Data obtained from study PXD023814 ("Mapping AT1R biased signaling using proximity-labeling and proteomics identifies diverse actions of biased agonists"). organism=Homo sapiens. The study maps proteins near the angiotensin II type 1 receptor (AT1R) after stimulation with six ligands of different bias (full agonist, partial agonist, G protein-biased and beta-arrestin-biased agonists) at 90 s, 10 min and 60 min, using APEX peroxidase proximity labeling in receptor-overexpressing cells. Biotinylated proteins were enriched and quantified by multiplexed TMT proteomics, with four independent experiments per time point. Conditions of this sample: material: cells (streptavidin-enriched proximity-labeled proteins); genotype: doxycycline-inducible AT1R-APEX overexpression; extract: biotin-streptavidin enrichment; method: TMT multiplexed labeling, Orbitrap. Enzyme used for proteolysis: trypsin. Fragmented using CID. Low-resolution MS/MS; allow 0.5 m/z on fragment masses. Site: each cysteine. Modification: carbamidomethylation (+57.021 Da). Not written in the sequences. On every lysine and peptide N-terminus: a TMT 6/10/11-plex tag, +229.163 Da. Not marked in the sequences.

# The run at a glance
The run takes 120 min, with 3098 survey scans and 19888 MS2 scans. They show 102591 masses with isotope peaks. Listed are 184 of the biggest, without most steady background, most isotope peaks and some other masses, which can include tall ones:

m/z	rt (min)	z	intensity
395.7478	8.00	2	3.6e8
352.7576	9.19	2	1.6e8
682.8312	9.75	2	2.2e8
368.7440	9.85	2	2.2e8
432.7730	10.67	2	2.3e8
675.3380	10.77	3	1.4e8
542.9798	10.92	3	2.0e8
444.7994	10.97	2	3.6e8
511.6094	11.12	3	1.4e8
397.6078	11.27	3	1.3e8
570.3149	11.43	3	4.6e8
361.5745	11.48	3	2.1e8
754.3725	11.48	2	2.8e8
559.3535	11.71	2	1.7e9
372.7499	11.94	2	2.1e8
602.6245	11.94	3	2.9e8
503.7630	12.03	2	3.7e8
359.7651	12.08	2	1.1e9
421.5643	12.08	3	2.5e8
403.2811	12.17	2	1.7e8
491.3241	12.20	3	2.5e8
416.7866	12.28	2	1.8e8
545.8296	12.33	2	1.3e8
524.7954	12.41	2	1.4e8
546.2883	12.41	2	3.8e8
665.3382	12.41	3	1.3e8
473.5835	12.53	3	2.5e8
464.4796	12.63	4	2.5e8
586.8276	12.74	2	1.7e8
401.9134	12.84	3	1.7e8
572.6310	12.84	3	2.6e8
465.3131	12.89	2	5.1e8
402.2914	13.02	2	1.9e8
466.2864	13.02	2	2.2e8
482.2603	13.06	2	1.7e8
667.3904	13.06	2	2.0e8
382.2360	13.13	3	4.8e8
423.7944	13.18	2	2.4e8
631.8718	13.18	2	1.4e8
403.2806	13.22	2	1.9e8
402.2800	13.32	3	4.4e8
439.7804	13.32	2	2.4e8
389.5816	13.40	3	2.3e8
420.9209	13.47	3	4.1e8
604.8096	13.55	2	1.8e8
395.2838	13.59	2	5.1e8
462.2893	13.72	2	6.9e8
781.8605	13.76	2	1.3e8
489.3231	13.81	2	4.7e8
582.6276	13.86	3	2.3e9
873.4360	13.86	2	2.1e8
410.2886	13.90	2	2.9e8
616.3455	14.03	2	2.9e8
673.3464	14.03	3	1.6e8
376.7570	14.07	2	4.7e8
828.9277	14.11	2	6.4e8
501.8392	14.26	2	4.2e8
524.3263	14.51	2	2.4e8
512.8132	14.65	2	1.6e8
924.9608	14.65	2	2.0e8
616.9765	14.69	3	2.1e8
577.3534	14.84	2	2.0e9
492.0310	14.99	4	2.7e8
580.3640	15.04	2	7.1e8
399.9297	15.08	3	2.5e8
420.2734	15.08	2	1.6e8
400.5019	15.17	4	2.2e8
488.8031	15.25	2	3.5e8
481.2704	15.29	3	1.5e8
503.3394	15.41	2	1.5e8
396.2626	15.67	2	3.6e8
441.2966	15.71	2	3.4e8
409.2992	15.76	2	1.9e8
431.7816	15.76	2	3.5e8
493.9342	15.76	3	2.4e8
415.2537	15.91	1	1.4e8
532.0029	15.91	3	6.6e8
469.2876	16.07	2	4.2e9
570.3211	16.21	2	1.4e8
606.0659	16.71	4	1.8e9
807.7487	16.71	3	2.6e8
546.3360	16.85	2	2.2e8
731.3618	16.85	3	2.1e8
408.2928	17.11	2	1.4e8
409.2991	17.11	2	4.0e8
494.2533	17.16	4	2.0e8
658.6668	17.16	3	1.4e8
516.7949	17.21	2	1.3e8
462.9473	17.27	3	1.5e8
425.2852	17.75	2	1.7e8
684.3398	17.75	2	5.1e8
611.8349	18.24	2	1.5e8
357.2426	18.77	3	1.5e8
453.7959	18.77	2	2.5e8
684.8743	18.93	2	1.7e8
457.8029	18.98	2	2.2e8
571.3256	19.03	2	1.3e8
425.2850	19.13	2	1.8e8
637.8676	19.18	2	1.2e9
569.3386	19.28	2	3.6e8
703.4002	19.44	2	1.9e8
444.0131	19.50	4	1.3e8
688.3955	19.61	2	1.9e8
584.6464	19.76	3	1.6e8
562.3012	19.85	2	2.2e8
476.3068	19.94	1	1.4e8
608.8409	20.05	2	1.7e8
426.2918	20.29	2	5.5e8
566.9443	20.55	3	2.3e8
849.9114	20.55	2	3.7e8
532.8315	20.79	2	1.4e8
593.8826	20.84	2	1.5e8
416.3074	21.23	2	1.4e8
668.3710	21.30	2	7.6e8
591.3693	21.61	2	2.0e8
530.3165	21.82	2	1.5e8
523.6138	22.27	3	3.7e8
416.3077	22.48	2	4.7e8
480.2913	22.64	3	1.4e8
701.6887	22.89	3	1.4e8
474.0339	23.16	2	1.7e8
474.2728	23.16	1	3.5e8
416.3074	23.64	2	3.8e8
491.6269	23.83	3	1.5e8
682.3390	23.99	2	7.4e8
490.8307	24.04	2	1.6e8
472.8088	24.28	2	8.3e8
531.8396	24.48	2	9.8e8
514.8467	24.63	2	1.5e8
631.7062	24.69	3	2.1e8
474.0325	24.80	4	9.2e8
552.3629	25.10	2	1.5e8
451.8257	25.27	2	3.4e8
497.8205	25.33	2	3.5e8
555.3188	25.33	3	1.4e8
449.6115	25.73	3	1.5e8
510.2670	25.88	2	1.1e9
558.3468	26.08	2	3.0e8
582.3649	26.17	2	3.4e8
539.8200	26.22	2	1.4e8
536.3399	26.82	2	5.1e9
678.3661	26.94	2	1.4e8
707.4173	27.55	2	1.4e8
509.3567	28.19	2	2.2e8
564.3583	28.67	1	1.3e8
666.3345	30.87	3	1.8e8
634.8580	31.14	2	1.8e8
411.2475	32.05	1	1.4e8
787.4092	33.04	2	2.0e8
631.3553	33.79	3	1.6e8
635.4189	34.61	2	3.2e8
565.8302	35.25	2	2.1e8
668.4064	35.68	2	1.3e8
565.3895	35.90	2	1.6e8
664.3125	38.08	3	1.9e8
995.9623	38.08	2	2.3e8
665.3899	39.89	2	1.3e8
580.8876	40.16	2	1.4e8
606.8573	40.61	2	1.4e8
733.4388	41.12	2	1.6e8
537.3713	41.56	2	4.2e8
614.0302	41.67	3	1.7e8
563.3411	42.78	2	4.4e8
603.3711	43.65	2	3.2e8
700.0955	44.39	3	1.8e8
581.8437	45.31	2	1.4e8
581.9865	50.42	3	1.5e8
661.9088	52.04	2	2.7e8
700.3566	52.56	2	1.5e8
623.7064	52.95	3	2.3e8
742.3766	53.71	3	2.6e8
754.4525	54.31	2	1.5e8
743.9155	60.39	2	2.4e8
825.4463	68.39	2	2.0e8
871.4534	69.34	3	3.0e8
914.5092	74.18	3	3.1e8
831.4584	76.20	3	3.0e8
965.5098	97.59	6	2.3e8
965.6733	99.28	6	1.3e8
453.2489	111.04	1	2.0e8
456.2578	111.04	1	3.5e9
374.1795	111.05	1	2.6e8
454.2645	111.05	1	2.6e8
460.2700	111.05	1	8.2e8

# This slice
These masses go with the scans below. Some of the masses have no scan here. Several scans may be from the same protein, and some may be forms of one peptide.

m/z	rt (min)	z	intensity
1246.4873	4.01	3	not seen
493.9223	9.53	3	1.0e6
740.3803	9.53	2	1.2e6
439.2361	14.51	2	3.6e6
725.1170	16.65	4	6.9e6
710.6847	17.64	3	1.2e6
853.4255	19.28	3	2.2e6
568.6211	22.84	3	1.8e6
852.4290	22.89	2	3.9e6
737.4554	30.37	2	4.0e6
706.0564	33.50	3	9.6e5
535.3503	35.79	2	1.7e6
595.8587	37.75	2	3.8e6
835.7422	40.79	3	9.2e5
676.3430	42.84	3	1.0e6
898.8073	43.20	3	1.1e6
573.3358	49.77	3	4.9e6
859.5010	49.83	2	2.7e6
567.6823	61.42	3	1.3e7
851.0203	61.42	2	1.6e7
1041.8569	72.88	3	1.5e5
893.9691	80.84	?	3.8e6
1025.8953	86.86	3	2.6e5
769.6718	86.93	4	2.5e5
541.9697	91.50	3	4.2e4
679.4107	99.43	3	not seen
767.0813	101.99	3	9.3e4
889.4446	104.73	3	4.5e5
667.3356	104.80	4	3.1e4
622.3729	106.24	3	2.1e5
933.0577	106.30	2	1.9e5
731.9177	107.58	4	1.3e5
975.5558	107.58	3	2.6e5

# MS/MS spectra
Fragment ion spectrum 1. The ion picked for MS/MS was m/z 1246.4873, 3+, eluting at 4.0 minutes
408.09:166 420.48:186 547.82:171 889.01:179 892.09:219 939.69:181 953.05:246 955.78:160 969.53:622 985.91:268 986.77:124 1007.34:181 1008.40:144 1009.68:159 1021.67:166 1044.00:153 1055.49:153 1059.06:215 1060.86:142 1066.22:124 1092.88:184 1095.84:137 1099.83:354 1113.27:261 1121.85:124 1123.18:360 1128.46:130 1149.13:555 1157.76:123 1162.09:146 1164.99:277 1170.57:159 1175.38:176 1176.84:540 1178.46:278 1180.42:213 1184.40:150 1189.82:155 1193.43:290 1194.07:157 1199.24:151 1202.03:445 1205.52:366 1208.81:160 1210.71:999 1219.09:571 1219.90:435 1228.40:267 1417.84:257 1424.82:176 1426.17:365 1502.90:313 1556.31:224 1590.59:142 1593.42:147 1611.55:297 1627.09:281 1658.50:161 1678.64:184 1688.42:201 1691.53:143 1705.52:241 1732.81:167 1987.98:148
Peak assignments: -
Possible sequences: no peptide assigned

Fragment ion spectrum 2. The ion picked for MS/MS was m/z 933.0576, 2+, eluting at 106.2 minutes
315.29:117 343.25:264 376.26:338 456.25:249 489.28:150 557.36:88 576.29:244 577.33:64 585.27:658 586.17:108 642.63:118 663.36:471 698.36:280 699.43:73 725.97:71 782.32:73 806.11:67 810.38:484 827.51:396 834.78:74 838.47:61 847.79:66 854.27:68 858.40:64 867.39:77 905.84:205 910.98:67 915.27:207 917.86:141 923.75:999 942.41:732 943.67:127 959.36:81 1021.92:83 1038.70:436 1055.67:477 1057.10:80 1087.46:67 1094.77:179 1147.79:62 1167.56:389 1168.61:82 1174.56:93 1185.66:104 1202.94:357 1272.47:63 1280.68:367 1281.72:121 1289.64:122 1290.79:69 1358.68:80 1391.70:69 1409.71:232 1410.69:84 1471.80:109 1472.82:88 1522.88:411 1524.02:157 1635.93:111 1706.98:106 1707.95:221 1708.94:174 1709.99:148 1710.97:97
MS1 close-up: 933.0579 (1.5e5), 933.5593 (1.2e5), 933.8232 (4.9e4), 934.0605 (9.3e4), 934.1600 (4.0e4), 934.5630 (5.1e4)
Peak assignments: 376.26 y1 +K, 489.28 y2 +L, 576.29 y3 +S, 663.36 y4 +S, 810.38 y5 +F, 1038.70 y7 +DL, 1167.56 y8 +E, 1280.68 y9 +I, 1409.71 y10 +E, 1522.88 y11 +L, 343.25 b1 +I, 456.25 b2 +L, 585.27 b3 +E, 698.36 b4 +I, 827.51 b5 +E, 942.41 b6 +D, 1055.67 b7 +L, 1289.64 b9 +FS, 1391.70 y10-H2O, 1358.68 b10-H2O, 1471.80 b11-H2O, 315.29 a1, 557.36 a3, 923.75 parent-H2O^2, 577.33 y3 M+1, 586.17 b3 M+1, 699.43 b4 M+1, 1168.61 y8 M+1, 1281.72 y9 M+1, 1290.79 b9 M+1, 1410.69 y10 M+1, 1472.82 b11-H2O M+1, 1524.02 y11 M+1
Possible sequences:
- ILEIEDLFSSLK	99%
Source protein: Protein PALS1 (PALS1, Q8N3R9)

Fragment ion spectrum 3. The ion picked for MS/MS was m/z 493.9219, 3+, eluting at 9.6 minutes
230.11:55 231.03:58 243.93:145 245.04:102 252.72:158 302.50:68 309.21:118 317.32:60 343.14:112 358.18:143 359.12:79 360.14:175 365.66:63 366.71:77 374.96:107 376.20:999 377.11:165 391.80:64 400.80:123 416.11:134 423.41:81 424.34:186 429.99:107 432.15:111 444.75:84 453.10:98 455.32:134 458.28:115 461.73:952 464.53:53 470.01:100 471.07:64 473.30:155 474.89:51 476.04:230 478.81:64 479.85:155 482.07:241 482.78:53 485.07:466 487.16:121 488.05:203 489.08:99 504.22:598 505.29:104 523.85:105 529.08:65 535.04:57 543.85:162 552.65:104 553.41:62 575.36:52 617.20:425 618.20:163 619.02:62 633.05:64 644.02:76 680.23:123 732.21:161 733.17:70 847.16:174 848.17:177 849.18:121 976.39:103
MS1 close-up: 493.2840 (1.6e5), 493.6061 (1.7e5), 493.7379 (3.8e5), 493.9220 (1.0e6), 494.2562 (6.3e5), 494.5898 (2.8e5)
Peak assignments: 376.20 y1 +K, 504.22 y2 +Q, 252.72 y2^2, 317.32 y3^2 +E, 432.15 y5^2 +DD, 617.20 b3 +QMQ, 732.21 b4 +D, 366.71 b4^2, 424.34 b5^2 +D, 976.39 b6 +E, 365.66 y4-H2O^2, 479.85 b6-H2O^2, 543.85 b7-H2O^2, 358.18 b1 or y1-H2O, 487.16 y2-NH3 or y6-H2O^2, 552.65 b7^2 or y7-H2O^2, 377.11 y1 M+1, 505.29 y2 M+1, 618.20 b3 M+1, 733.17 b4 M+1
Possible sequences:
- QMQDDEQK	99%
Source protein: Paralemmin-1 (PALM, O75781)

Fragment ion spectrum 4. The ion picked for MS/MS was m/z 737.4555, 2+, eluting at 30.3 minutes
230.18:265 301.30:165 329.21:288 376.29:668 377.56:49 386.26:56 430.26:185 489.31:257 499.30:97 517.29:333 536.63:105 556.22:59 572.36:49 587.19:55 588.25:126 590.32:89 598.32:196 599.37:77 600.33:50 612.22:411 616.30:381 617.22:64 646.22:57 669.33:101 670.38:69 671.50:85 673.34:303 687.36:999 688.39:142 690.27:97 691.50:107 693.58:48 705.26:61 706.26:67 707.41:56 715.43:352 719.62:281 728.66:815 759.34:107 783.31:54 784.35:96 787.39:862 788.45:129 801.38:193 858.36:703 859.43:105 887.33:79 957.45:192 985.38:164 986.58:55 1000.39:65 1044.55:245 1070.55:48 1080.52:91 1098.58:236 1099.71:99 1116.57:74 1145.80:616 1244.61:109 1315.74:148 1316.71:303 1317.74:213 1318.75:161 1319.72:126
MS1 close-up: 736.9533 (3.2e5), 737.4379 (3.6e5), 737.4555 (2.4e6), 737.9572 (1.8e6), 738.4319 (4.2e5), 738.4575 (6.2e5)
Peak assignments: -
Possible sequences: unknown

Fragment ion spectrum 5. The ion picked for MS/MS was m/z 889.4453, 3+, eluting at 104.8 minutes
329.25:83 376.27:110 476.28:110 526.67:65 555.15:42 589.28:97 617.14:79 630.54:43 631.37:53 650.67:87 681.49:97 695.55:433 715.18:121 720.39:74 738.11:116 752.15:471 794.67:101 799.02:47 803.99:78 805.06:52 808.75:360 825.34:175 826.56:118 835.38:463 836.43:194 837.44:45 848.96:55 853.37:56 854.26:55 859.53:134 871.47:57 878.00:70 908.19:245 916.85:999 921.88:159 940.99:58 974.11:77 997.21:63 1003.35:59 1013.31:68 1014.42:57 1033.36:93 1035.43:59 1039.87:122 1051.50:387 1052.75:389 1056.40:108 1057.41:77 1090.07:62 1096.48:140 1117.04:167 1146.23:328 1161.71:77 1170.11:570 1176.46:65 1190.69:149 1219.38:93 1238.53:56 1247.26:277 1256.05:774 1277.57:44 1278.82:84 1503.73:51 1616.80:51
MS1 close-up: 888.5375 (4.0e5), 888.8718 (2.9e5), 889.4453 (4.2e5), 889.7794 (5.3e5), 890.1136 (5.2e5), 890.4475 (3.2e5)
Peak assignments: 825.34 y6, 1051.50 y8 +PE, 1277.57 y10 +LI, 715.18 y11^2 +E[Cation:Na], 859.53 y13^2 +CE, 916.85 y14^2 +N, 974.11 y15^2 +D, 1039.87 y16^2 +M, 1096.48 y17^2 +I, 329.25 b1 +V, 476.28 b2 +F, 589.28 b3 +I, 720.39 b4 +M, 835.38 b5 +D, 1238.53 b8 +NCE, 695.55 b9^2 +E[Cation:Na], 752.15 b10^2 +L, 808.75 b11^2 +I, 921.88 b13^2 +PE, 1033.36 y8-H2O, 630.54 y10-H2O^2, 836.43 b5 M+1
Possible sequences:
- VFIMDNCEELIPEYLNFIR with a sodium ion in place of a proton (+21.982 Da); the site is not settled	90%
Source protein: Heat shock protein HSP 90-alpha (HSP90AA1, P07900)

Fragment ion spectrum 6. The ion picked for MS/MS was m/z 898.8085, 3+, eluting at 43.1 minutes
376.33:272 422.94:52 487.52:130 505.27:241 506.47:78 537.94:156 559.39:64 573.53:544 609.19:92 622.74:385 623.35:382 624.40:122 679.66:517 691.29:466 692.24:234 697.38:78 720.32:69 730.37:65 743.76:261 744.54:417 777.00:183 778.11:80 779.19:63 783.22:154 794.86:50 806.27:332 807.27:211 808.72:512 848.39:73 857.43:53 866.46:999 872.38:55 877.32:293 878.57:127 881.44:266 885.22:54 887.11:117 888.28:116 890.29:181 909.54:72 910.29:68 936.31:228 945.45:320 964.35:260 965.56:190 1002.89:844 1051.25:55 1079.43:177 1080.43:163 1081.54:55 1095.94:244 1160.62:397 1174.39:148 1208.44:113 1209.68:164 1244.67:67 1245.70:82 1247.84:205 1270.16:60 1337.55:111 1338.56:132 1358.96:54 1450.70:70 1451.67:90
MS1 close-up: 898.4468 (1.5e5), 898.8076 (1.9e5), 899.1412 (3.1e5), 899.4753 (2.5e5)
Peak assignments: 505.27 y2 +EK, 691.29 y3 +W, 806.27 y4 +D, 877.32 y5 +A, 964.35 y6 +S, 1079.43 y7 +D, 1208.44 y8 +E, 1337.55 y9 +E, 1450.70 y10 +L, 422.94 b3^2 +KQE, 487.52 b4^2 +E, 537.94 b5^2 +T, 573.53 b6^2 +A, 1244.67 b7 +V, 622.74 b7^2, 679.66 b8^2 +L, 743.76 b9^2 +E, 808.72 b10^2 +E, 866.46 b11^2 +D, 909.54 b12^2 +S, 1002.89 b14^2 +AD, 1095.94 b15^2 +W, 697.38 b2-H2O, 559.39 a1, 945.45 b13^2 or a4, 506.47 y2 M+1, 692.24 y3 M+1, 807.27 y4 M+1
Possible sequences:
- KQEETAVLEEDSADWEK	99%
Source protein: Synapse-associated protein 1 (SYAP1, Q96A49)

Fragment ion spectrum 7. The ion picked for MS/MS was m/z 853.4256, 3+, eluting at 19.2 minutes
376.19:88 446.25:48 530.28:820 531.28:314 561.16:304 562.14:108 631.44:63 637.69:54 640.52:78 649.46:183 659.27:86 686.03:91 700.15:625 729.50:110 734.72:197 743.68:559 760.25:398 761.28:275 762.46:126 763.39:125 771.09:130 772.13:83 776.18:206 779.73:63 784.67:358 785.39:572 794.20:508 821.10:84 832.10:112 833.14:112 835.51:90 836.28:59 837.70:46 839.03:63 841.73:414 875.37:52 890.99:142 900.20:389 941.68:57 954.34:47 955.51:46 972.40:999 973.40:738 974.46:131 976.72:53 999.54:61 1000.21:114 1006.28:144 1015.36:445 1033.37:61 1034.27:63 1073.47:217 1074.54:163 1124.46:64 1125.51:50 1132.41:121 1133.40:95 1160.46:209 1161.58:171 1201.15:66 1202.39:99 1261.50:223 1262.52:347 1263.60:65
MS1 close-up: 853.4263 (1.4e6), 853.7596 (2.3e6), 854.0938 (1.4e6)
Peak assignments: 376.19 y1 +K, 530.28 y3 +PG, 659.27 y4 +E, 760.25 y5 +T, 875.37 y6 +D, 972.40 y7 +P, 1073.47 y8 +T, 1160.46 y9 +S, 649.46 y10^2 +H, 835.51 y14^2, 637.69 y17^3 +IAG, 999.54 y18^2 +S, 446.25 b2 +SE, 561.16 b3 +D, 1033.37 b9, 1132.41 b10 +V, 1261.50 b11 +E, 631.44 b11^2, 700.15 b12^2 +H, 743.68 b13^2 +S, 794.20 b14^2 +T, 900.20 b16^2 +PD, 954.34 y7-H2O, 890.99 b16-H2O^2 or y16-NH3^2, 1015.36 b18^2 or b9-H2O, 531.28 y3 M+1, 562.14 b3 M+1, 973.40 y7 M+1, 1074.54 y8 M+1, 1133.40 b10 M+1, 1161.58 y9 M+1
Possible sequences:
- SEDSIAGSGVEHSTPDTEPGK	99%
Source protein: A-kinase anchor protein 12 (AKAP12, Q02952)

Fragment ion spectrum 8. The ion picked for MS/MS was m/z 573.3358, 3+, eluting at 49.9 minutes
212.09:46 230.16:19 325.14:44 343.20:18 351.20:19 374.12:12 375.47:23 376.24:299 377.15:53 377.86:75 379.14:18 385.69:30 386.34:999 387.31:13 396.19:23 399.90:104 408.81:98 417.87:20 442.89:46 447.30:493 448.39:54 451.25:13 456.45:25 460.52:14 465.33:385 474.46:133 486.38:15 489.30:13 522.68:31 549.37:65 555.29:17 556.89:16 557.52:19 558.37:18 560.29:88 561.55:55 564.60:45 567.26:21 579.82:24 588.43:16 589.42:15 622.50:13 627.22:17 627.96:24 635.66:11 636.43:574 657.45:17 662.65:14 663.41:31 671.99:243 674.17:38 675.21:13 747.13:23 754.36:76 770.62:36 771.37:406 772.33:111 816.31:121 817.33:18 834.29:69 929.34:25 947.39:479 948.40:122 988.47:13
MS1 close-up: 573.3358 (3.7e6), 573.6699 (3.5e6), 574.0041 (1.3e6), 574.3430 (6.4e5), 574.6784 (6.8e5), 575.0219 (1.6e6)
Peak assignments: 376.24 y1 +K, 447.30 y2 +A, 560.29 y3 +L, 771.37 y5 +PN, 386.34 y5^2, 442.89 y6^2 +L, 834.29 b6, 417.87 b6^2, 947.39 b7 +L, 474.46 b7^2, 522.68 b8^2 +P, 579.82 b9^2 +N, 636.43 b10^2 +L, 671.99 b11^2 +A, 754.36 y5-NH3, 816.31 b6-H2O, 408.81 b6-H2O^2, 465.33 b7-H2O^2, 377.15 y1 M+1, 448.39 y2 M+1, 772.33 y5 M+1, 817.33 b6-H2O M+1, 948.40 b7 M+1
Possible sequences:
- STMPTSLPNLAK	99%
Source protein: Neurogenic locus notch homolog protein 2 (NOTCH2, Q04721)

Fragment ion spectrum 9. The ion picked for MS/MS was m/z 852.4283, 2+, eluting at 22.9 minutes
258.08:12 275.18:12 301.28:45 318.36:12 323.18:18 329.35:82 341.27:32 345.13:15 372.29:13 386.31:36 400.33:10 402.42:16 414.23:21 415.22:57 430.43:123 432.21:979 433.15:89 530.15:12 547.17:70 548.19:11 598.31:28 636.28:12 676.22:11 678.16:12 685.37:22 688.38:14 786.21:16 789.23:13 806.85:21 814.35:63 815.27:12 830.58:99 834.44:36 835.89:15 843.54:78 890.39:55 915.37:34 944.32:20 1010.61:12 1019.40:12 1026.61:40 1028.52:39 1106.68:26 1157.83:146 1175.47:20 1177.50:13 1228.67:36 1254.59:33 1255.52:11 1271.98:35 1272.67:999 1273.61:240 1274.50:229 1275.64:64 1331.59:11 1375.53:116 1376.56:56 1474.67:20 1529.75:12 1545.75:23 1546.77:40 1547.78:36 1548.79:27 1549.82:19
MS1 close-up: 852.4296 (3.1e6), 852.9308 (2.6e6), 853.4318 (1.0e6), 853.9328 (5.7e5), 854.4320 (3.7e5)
Peak assignments: 432.21 y3 +PCR, 547.17 y4 +D, 890.39 y7 +TLE, 1375.53 y12, 329.35 b1 +V, 430.43 b2 +T, 598.31 b4 +PA, 685.37 b5 +S, 814.35 b6 +E, 915.37 b7 +T, 1028.52 b8 +L, 1157.83 b9 +E, 1272.67 b10 +D, 1529.75 b12 +PC, 414.23 y3-H2O, 415.22 y3-NH3, 386.31 y6-H2O^2, 1254.59 b10-H2O, 301.28 a1, 843.54 parent-H2O^2, 433.15 y3 M+1, 548.19 y4 M+1, 815.27 b6 M+1, 1255.52 b10-H2O M+1, 1273.61 b10 M+1, 1376.56 y12 M+1
Possible sequences:
- VTPASETLEDPCR	99%
Source protein: Transforming acidic coiled-coil-containing protein 3 (TACC3, Q9Y6A5)

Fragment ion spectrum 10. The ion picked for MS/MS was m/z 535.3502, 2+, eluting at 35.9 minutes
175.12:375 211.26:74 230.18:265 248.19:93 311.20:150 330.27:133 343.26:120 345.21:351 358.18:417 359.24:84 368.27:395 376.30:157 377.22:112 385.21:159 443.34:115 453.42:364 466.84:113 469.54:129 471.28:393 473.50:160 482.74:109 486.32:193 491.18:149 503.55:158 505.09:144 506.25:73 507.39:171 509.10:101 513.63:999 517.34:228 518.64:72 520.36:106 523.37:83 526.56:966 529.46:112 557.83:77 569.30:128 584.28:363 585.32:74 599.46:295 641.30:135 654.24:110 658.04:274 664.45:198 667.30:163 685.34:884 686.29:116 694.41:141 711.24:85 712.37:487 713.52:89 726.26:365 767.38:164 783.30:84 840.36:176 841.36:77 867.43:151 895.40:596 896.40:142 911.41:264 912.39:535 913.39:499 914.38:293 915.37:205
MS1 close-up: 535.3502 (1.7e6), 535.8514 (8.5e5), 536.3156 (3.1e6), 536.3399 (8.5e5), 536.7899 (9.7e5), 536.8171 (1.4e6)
Peak assignments: 175.12 y1 +R, 385.21 y3 +PL, 486.32 y4 +T, 599.46 y5 +L, 712.37 y6 +L, 358.18 b1 +Q, 471.28 b2 +L, 584.28 b3 +L, 685.34 b4 +T, 895.40 b6 +PL, 694.41 y6-H2O, 667.30 b4-H2O, 330.27 a1, 443.34 a2, 526.56 parent-H2O^2, 359.24 b1 M+1, 585.32 b3 M+1, 686.29 b4 M+1, 713.52 y6 M+1, 896.40 b6 M+1
Possible sequences:
- QLLTPLR	95%
Source protein: Beta-galactosidase (lacZ, P00722, Escherichia coli)

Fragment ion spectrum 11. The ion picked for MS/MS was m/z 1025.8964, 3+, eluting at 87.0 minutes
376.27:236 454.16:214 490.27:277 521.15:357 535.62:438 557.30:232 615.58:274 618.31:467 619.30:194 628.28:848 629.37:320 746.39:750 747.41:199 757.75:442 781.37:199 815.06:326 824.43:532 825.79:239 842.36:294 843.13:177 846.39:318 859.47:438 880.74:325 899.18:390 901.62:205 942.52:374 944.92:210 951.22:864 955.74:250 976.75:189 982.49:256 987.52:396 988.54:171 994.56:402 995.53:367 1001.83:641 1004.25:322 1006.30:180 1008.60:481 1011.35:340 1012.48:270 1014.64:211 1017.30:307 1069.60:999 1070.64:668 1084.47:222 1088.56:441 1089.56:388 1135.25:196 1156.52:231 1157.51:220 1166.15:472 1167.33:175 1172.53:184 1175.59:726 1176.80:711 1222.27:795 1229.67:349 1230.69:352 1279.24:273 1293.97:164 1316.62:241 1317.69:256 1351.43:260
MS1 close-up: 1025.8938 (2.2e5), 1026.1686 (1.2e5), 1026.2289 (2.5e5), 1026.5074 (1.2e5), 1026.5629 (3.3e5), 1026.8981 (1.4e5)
Peak assignments: 376.27 y1 +K, 490.27 y2 +N, 618.31 y3 +Q, 746.39 y4 +Q, 859.47 y5 +L, 1069.60 y7 +PL, 1316.62 y9 +SC, 951.22 y14^2, 994.56 y15^2 +S, 557.30 b3 +LTL, 628.28 b4 +A, 824.43 b6 +PV, 987.52 b7 +Y, 1088.56 b8 +T, 1175.59 b9 +S, 757.75 b12^2 +PQL, 815.06 b13^2 +D, 880.74 b14^2 +M, 1004.25 b16^2 +SC, 1293.97 b21^2, 842.36 y5-NH3, 1156.52 b19-H2O^2, 1229.67 y8 or b20^2, 619.30 y3 M+1, 629.37 b4 M+1, 747.41 y4 M+1, 988.54 b7 M+1, 1070.64 y7 M+1
Possible sequences:
- LTLAPVYTSPQLDMSCPLLQQNK	99%
Source protein: Nuclear pore membrane glycoprotein 210 (NUP210, Q8TEM1)

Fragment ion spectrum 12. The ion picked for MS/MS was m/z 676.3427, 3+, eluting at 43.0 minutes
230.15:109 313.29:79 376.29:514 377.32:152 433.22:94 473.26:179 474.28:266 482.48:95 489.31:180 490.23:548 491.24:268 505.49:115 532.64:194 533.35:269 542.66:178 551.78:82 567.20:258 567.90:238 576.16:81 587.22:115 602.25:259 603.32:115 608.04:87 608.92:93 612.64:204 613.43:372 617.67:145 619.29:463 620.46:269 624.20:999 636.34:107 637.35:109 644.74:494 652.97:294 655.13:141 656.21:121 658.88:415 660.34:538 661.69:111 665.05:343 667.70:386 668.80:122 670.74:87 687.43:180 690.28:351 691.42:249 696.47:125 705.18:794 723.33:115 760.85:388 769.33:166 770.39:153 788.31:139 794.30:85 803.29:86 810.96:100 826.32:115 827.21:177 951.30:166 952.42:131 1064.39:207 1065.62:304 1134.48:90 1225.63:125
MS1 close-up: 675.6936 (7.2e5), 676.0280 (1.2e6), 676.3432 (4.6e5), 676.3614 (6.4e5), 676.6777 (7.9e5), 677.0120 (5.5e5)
Peak assignments: 376.29 y1 +K, 490.23 y2 +N, 619.29 y3 +E, 690.28 y4 +A, 803.29 y5 +I, 482.48 y6^2 +C, 788.31 b5, 951.30 b6 +Y, 1064.39 b7 +I, 532.64 b7^2, 612.64 b8^2 +C, 705.18 b10^2 +IA, 769.33 b11^2 +E, 826.32 b12^2 +N, 602.25 y3-NH3, 660.34 b9-H2O^2, 473.26 y6-H2O^2 or y2-NH3, 377.32 y1 M+1, 603.32 y3-NH3 M+1
Possible sequences:
- NDEAEYICIAENK	99%
Source protein: Neural cell adhesion molecule 1 (NCAM1, P13591)

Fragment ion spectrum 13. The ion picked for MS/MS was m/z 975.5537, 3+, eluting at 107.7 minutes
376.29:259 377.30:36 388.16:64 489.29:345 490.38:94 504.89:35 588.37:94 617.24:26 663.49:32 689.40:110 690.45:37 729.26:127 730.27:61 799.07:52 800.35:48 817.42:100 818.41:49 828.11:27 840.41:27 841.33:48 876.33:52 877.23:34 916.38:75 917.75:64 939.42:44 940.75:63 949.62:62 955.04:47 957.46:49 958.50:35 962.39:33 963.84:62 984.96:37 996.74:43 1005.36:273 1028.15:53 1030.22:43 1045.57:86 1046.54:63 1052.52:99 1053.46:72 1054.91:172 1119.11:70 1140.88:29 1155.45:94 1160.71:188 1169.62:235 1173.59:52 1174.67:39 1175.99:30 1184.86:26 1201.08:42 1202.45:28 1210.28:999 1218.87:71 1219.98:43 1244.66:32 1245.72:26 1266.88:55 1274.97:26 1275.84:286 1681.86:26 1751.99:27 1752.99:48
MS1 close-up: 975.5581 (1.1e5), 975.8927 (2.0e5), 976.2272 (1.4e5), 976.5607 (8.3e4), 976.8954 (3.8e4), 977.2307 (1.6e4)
Peak assignments: 376.29 y1 +K, 489.29 y2 +L, 588.37 y3 +V, 689.40 y4 +T, 817.42 y5 +Q, 1045.57 y7 +EV, 1173.59 y8 +Q, 1244.66 y9 +A, 388.16 b2 +AS, 729.26 b5 +PPF, 939.42 b7 +PL, 1052.52 b8 +I, 1751.99 b15, 876.33 b15^2, 1005.36 b17^2 +QE, 1054.91 b18^2 +V, 377.30 y1 M+1, 490.38 y2 M+1, 690.45 y4 M+1, 730.27 b5 M+1, 818.41 y5 M+1, 1046.54 y7 M+1, 1053.46 b8 M+1, 1174.67 y8 M+1, 1245.72 y9 M+1
Possible sequences:
- ASPPFPLISNAQDLAQEVQTVLK	99%
Source protein: Protein PALS1 (PALS1, Q8N3R9)

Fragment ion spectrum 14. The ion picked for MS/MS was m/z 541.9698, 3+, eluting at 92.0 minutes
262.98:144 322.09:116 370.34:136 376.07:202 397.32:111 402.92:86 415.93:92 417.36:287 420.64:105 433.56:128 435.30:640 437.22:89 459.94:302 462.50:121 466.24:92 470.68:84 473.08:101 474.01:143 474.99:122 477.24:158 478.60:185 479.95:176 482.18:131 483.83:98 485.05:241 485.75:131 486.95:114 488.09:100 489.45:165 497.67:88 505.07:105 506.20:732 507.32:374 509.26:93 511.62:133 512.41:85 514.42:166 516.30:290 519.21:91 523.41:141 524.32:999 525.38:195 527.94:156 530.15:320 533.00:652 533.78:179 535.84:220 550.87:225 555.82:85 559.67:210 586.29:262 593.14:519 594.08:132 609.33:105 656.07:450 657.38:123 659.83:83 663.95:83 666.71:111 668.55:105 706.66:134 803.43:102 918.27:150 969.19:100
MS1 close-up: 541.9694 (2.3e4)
Peak assignments: 435.30 y3 +FLR, 506.20 y4 +A, 593.14 y5 +S, 656.07 b4, 803.43 b5 +F, 918.27 b6 +D, 459.94 b6^2, 516.30 b7^2 +L, 559.67 b8^2 +S, 594.08 y5 M+1
Possible sequences:
- LPSEFDLSAFLR	99%
Source protein: Beta-galactosidase (lacZ, P00722, Escherichia coli)

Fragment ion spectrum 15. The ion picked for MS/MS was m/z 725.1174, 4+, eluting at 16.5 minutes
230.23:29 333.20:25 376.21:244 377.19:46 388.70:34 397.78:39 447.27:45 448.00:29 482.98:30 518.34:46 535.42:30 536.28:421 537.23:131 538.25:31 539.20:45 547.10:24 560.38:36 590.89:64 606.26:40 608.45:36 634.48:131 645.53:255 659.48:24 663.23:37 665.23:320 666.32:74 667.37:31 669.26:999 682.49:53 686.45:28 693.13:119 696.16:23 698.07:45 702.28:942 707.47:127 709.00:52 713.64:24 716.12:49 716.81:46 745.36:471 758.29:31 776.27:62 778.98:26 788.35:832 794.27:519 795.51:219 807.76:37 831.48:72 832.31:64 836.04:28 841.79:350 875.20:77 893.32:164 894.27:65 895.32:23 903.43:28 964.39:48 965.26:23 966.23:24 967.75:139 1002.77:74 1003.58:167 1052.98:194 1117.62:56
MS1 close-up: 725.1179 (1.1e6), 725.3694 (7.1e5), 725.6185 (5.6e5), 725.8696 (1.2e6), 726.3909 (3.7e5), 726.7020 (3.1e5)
Peak assignments: 376.21 y1 +K, 536.28 y2 +C, 665.23 y3 +E, 794.27 y4 +E, 893.32 y5 +V, 964.39 y6 +A, 634.48 b9^2, 831.48 b13^2, 903.43 b15^2 +SG, 967.75 b16^2 +Q, 645.53 b16^3, 669.26 b17^3 +A, 1052.98 b18^2 +V, 745.36 b19^3 +E, 788.35 b20^3 +E, 841.79 b21^3 +C, 776.27 y4-H2O, 702.28 b18^3 or a4, 377.19 y1 M+1, 537.23 y2 M+1, 666.32 y3 M+1, 894.27 y5 M+1, 965.26 y6 M+1
Possible sequences:
- REQSHAEISPPAESGQAVEECK	99%
Source protein: A-kinase anchor protein 12 (AKAP12, Q02952)

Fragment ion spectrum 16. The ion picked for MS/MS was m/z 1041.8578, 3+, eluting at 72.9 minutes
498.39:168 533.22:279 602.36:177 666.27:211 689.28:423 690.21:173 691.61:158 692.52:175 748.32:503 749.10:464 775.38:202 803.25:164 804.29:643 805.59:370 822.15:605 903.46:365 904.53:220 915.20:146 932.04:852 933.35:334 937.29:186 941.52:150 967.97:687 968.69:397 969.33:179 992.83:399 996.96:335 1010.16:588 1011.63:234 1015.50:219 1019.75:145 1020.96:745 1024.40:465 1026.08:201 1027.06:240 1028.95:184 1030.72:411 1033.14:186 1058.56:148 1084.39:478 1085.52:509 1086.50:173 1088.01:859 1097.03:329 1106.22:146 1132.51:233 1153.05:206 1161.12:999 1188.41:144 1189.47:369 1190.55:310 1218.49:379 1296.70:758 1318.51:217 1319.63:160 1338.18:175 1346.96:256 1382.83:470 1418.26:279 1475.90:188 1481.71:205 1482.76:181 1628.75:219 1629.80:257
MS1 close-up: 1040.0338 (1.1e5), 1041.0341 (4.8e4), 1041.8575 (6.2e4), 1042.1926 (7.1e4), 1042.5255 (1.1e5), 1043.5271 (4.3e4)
Peak assignments: 533.22 y5, 689.28 y7 +GV, 804.29 y8 +N[Deamidated], 1132.51 y11 +SLQ, 1189.47 y12 +G, 1318.51 y13 +E, 1481.71 y14 +Y, 1628.75 y15 +F, 1020.96 y19^2, 498.39 b2 +MH, 666.27 b4 +PA, 937.29 b7 +LSA, 1084.39 b8 +F, 748.32 b12^2, 822.15 b13^2 +F, 903.46 b14^2 +Y, 967.97 b15^2 +E, 996.96 b16^2 +G, 1097.03 b18^2 +SL, 1218.49 b20^2 +QN[Deamidated], 1346.96 b23^2 +GVT, 1011.63 y19-H2O^2, 690.21 y7 M+1, 1190.55 y12 M+1, 1319.63 y13 M+1, 1482.76 y14 M+1, 1629.80 y15 M+1
Possible sequences:
- MHPALSAFPSNIFYEGSLQN[Deamidated]GVTAADR	85%
Source protein: Regulator of nonsense transcripts 1 (UPF1, Q92900)

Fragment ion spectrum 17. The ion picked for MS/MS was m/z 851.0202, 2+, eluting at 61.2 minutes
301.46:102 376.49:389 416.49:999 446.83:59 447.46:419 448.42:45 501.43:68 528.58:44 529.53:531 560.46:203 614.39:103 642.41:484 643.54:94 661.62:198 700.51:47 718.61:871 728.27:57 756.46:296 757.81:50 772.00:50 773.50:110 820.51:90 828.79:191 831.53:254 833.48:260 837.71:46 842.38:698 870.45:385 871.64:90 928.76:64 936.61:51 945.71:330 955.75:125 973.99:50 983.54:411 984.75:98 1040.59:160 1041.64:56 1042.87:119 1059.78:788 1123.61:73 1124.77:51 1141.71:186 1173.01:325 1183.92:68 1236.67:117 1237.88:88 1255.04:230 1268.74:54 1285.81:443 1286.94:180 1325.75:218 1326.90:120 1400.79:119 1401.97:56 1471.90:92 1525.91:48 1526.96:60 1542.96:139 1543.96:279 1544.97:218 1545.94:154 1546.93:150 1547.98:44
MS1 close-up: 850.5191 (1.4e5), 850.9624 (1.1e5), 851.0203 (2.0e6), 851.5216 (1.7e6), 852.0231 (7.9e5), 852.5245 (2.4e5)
Peak assignments: 376.49 y1 +K, 447.46 y2 +A, 560.46 y3 +I, 661.62 y4 +T, 718.61 y5 +G, 831.53 y6 +L, 945.71 y7 +N, 1059.78 y8 +N, 1173.01 y9 +I, 1285.81 y10 +L, 1400.79 y11 +D, 301.46 b1 +A, 529.53 b3 +DL, 642.41 b4 +I, 756.46 b5 +N, 870.45 b6 +N, 983.54 b7 +L, 1040.59 b8 +G, 1141.71 b9 +T, 1255.04 b10 +I, 1325.75 b11 +A, 700.51 y5-H2O, 928.76 y7-NH3, 1042.87 y8-NH3, 1268.74 y10-NH3, 1123.61 b9-H2O, 501.43 a3, 614.39 a4, 955.75 a7, 416.49 b2 or y6^2, 842.38 parent-H2O^2, 448.42 y2 M+1, 643.54 b4 M+1, 871.64 b6 M+1, 1286.94 y10 M+1, 1326.90 b11 M+1, 1401.97 y11 M+1
Possible sequences:
- ADLINNLGTIAK	99%
Source protein: Heat shock protein HSP 90-alpha (HSP90AA1, P07900) (or a close relative)

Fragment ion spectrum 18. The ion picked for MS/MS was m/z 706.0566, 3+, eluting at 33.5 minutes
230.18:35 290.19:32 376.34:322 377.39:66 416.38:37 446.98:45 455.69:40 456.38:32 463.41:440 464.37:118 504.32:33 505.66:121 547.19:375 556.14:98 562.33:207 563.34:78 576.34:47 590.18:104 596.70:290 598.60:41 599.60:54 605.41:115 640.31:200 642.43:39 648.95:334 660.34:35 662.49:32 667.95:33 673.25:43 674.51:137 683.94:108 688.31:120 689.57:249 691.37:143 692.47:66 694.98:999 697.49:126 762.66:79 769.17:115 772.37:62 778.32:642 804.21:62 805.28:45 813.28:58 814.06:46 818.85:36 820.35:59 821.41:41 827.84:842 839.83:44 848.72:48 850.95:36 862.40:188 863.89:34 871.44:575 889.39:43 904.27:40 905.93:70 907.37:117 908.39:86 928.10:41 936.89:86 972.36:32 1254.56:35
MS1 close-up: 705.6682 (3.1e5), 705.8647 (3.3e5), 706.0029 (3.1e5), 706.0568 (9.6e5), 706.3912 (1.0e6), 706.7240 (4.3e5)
Peak assignments: 376.34 y1 +K, 463.41 y2 +S, 562.33 y3 +V, 691.37 y4 +E, 820.35 y5 +E, 907.37 y6 +S, 455.69 b6^2, 505.66 b7^2 +V, 556.14 b8^2 +T, 605.41 b9^2 +V, 648.95 b10^2 +S, 778.32 b12^2 +EE, 827.84 b13^2 +V, 871.44 b14^2 +S, 889.39 y6-H2O, 769.17 b12-H2O^2, 596.70 b9-H2O^2 or b9-NH3^2, 640.31 b10-H2O^2 or b10-NH3^2, 862.40 b14-H2O^2 or b14-NH3^2, 377.39 y1 M+1, 464.37 y2 M+1, 563.34 y3 M+1, 692.47 y4 M+1, 908.39 y6 M+1
Possible sequences:
- LEHETAVTVSEEVSK	99%
Source protein: A-kinase anchor protein 12 (AKAP12, Q02952)

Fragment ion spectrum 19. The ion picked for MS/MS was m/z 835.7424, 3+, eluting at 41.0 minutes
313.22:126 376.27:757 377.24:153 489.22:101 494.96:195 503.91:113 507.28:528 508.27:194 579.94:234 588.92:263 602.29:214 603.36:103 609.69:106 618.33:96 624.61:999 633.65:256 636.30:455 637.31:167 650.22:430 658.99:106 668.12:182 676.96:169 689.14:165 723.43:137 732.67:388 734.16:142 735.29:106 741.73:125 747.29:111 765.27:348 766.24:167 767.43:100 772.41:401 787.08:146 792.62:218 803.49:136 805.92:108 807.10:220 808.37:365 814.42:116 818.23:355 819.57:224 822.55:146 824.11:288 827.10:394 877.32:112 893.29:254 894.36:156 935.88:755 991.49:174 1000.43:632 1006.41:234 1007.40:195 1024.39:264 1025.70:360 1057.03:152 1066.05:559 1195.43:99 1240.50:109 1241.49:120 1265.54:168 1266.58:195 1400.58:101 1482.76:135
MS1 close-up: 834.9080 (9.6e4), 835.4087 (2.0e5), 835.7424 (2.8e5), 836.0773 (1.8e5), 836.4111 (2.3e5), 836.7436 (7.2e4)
Peak assignments: 376.27 y1 +K, 507.28 y2 +M, 636.30 y3 +E, 765.27 y4 +E, 893.29 y5 +Q, 1024.39 y6 +M, 1240.50 y8 +SE, 489.22 b3 +SAT, 602.29 b4 +L, 877.32 b7 +SST, 1006.41 b8 +E, 1265.54 b11 +STA, 676.96 b12^2 +S, 807.10 b14^2 +EM, 935.88 b16^2 +QE, 1000.43 b17^2 +E, 747.29 y4-H2O, 805.92 y12-H2O^2, 588.92 b10-H2O^2, 377.24 y1 M+1, 508.27 y2 M+1, 603.36 b4 M+1, 637.31 y3 M+1, 766.24 y4 M+1, 894.36 y5 M+1
Possible sequences:
- SATLSSTESTASEMQEEMK	99%
Source protein: A-kinase anchor protein 12 (AKAP12, Q02952)

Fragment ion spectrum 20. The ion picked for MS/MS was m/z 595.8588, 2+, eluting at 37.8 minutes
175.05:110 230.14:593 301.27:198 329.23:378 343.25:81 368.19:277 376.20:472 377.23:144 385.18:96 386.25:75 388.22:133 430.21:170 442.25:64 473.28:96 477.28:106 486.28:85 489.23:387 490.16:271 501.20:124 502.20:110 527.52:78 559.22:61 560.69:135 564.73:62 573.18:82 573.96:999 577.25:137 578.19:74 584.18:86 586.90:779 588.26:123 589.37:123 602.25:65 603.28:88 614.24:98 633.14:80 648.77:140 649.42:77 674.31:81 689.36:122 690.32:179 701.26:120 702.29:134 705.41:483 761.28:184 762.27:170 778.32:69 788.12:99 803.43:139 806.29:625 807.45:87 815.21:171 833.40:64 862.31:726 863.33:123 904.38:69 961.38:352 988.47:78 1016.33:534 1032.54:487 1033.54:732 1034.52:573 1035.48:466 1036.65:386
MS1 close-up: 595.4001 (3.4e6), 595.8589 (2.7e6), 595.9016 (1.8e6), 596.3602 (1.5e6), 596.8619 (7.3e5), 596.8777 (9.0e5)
Peak assignments: 175.05 y1 +R, 385.18 y3 +PL, 486.28 y4 +T, 614.24 y5 +Q, 761.28 y6 +F, 862.31 y7 +T, 329.23 b1 +V, 430.21 b2 +T, 577.25 b3 +F, 705.41 b4 +Q, 806.29 b5 +T, 1016.33 b7 +PL, 368.19 y3-NH3, 559.22 b3-H2O, 301.27 a1, 778.32 a5, 988.47 a7, 586.90 parent-H2O^2, 807.45 b5 M+1, 863.33 y7 M+1
Possible sequences:
- VTFQTPLR	98%
Source protein: Transforming acidic coiled-coil-containing protein 3 (TACC3, Q9Y6A5)

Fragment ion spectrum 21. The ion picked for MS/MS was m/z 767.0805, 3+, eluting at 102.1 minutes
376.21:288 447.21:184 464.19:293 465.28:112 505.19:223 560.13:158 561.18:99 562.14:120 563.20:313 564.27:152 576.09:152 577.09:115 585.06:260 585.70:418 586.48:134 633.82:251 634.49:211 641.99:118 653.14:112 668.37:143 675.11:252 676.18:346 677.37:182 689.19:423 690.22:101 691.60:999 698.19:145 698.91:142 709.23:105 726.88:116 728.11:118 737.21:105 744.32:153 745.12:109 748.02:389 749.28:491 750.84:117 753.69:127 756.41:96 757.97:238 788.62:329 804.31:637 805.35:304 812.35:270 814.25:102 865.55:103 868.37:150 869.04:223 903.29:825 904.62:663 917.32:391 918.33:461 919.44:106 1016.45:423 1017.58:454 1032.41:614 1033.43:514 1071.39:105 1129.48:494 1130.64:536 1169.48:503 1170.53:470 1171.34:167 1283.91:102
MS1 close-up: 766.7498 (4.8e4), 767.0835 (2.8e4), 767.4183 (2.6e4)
Peak assignments: 464.19 y4, 563.20 y5 +V, 676.18 y6 +I, 804.31 y7 +Q, 917.32 y8 +I, 1032.41 y9 +D, 1169.48 y10 +H, 585.70 y10^2, 641.99 y11^2 +I, 698.19 y12^2 +L, 505.19 b2 +CD, 576.09 b3 +A, 689.19 b4 +I, 903.29 b6 +VD, 1016.45 b7 +L, 1129.48 b8 +I, 633.82 b9^2 +H, 691.60 b10^2 +D, 748.02 b11^2 +I, 812.35 b12^2 +Q, 868.37 b13^2 +I, 918.33 b14^2 +V, 465.28 y4 M+1, 564.27 y5 M+1, 677.37 y6 M+1, 690.22 b4 M+1, 1033.43 y9 M+1, 1170.53 y10 M+1
Possible sequences:
- CDAIVDLIHDIQIVSTTR at M+1	65%
- CDAIVDLIHDIQ[Deamidated]IVSTTR	20%
Either deamidation, or the instrument picked a heavier isotope.
Source protein: Nuclear pore membrane glycoprotein 210 (NUP210, Q8TEM1)

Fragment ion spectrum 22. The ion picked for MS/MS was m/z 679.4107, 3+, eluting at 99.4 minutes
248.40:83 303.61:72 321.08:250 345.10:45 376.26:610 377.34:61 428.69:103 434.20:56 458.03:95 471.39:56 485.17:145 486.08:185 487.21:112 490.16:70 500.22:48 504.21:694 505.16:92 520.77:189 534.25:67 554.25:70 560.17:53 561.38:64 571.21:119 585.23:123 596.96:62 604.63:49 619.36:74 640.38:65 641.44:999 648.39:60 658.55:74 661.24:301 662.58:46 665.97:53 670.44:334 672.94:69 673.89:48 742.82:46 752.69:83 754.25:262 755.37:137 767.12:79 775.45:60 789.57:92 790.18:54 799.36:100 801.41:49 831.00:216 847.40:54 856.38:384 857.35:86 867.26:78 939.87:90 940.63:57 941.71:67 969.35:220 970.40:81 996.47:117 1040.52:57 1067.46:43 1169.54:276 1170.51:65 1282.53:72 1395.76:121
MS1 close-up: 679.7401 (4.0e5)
Peak assignments: 376.26 y1 +K, 504.21 y2 +Q, 321.08 y3^2 +H, 754.25 y4 +L, 434.20 y5^2 +I, 996.47 y6 +E, 1067.46 y7 +A, 534.25 y7^2, 619.36 y9^2 +GL, 345.10 b1 +D, 458.03 b2 +L, 571.21 b3 +L, 670.44 b4 +V, 799.36 b5 +E, 856.38 b6 +G, 428.69 b6^2, 969.35 b7 +L, 485.17 b7^2, 1040.52 b8 +A, 520.77 b8^2, 1169.54 b9 +E, 585.23 b9^2, 1282.53 b10 +I, 1395.76 b11 +L, 767.12 b12^2 +H, 831.00 b13^2 +Q, 641.44 y3 or b10^2, 377.34 y1 M+1, 505.16 y2 M+1, 755.37 y4 M+1, 857.35 b6 M+1, 970.40 b7 M+1, 1170.51 b9 M+1
Possible sequences:
- DLLVEGLAEILHQK	99%
Source protein: Protein DOP1B (DOP1B, Q9Y3R5)

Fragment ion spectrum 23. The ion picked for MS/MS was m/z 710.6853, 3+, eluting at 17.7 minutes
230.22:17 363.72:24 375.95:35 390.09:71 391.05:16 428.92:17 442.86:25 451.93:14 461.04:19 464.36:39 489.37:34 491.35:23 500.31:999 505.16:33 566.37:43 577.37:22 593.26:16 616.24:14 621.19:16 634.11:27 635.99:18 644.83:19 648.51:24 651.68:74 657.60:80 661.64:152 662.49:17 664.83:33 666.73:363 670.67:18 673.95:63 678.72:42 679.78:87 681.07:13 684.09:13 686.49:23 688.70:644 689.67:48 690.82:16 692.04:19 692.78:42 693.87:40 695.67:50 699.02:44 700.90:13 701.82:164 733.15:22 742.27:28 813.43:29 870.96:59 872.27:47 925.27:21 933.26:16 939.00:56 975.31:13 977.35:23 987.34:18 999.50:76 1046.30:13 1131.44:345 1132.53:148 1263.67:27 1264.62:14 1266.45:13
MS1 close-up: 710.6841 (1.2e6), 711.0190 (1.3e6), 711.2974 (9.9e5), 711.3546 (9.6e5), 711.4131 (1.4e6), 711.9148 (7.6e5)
Peak assignments: 390.09 y4, 505.16 y5 +D, 634.11 y6 +E, 733.15 y7 +V, 977.35 y9 +PF, 489.37 y9^2, 1131.44 y11 +PG, 566.37 y11^2, 363.72 b5^2, 442.86 b7^2 +SA, 999.50 b8 +D, 500.31 b8^2, 577.37 b10^2 +PG, 870.96 b15^2, 391.05 y4 M+1, 1132.53 y11 M+1
Possible sequences:
- RGPGESADPGPFVEDGTGR	99%
Source protein: Caskin-1 (CASKIN1, Q8WXD9)

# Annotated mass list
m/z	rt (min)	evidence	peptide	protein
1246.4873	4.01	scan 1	no label	-
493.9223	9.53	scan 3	QMQDDEQK	PALM
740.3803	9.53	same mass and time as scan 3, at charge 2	QMQDDEQK	PALM
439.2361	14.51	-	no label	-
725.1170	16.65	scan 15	REQSHAEISPPAESGQAVEECK	AKAP12
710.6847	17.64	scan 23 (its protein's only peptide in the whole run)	RGPGESADPGPFVEDGTGR	CASKIN1 (rests on one peptide)
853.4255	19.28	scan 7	SEDSIAGSGVEHSTPDTEPGK	AKAP12
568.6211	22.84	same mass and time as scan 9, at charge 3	VTPASETLEDPCR	TACC3
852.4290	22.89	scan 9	VTPASETLEDPCR	TACC3
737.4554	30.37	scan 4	no label	-
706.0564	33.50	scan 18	LEHETAVTVSEEVSK	AKAP12
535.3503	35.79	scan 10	QLLTPLR	lacZ
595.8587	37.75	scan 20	VTFQTPLR	TACC3
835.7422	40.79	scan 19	SATLSSTESTASEMQEEMK	AKAP12
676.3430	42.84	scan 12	NDEAEYICIAENK	NCAM1
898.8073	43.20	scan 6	KQEETAVLEEDSADWEK	SYAP1
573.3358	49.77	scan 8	STMPTSLPNLAK	NOTCH2
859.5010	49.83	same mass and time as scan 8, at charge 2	STMPTSLPNLAK	NOTCH2
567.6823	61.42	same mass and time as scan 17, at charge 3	ADLINNLGTIAK	HSP90AA1 (or a close relative)
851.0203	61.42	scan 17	ADLINNLGTIAK	HSP90AA1 (or a close relative)
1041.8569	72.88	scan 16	MHPALSAFPSNIFYEGSLQN[Deamidated]GVTAADR	UPF1
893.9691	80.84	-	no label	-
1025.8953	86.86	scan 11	LTLAPVYTSPQLDMSCPLLQQNK	NUP210
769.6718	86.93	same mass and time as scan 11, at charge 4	LTLAPVYTSPQLDMSCPLLQQNK	NUP210
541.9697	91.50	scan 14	LPSEFDLSAFLR	lacZ
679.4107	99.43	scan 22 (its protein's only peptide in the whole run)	DLLVEGLAEILHQK	DOP1B (rests on one peptide)
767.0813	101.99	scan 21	CDAIVDLIHDIQIVSTTR at M+1 (uncertain)	NUP210
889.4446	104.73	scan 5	VFIMDNCEELIPEYLNFIR with a sodium ion in place of a proton (+21.982 Da); the site is not settled	HSP90AA1
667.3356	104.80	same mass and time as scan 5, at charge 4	VFIMDNCEELIPEYLNFIR, carrying a sodium ion in place of a proton (+21.982 Da) at an undetermined site	HSP90AA1
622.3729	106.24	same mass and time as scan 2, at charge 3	ILEIEDLFSSLK	PALS1
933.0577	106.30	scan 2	ILEIEDLFSSLK	PALS1
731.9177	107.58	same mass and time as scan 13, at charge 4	ASPPFPLISNAQDLAQEVQTVLK	PALS1
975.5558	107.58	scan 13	ASPPFPLISNAQDLAQEVQTVLK	PALS1

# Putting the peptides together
- Scans 2 and 13: 2 peptides of Protein PALS1 (PALS1, Q8N3R9). These scans cover residues 121-132 and 176-198 of its 675 residues.
- Scans 5 and 17: 2 peptides of Heat shock protein HSP 90-alpha (HSP90AA1, P07900). These scans cover residues 101-112 and 368-386 of its 732 residues. 1 of the peptides could also come from a close relative.
- Scans 7, 15, 18 and 19: 4 peptides of A-kinase anchor protein 12 (AKAP12, Q02952). These scans cover residues 245-266, 640-658, 780-800 and 1358-1372 of its 1782 residues.
- Scans 9 and 20: 2 peptides of Transforming acidic coiled-coil-containing protein 3 (TACC3, Q9Y6A5). These scans cover residues 55-62 and 195-207 of its 838 residues.
- Scans 10 and 14: 2 peptides of Beta-galactosidase (lacZ, P00722, Escherichia coli). These scans cover residues 168-179 and 776-782 of its 1024 residues.
- Scans 11 and 21: 2 peptides of Nuclear pore membrane glycoprotein 210 (NUP210, Q8TEM1). These scans cover residues 109-126 and 752-774 of its 1887 residues.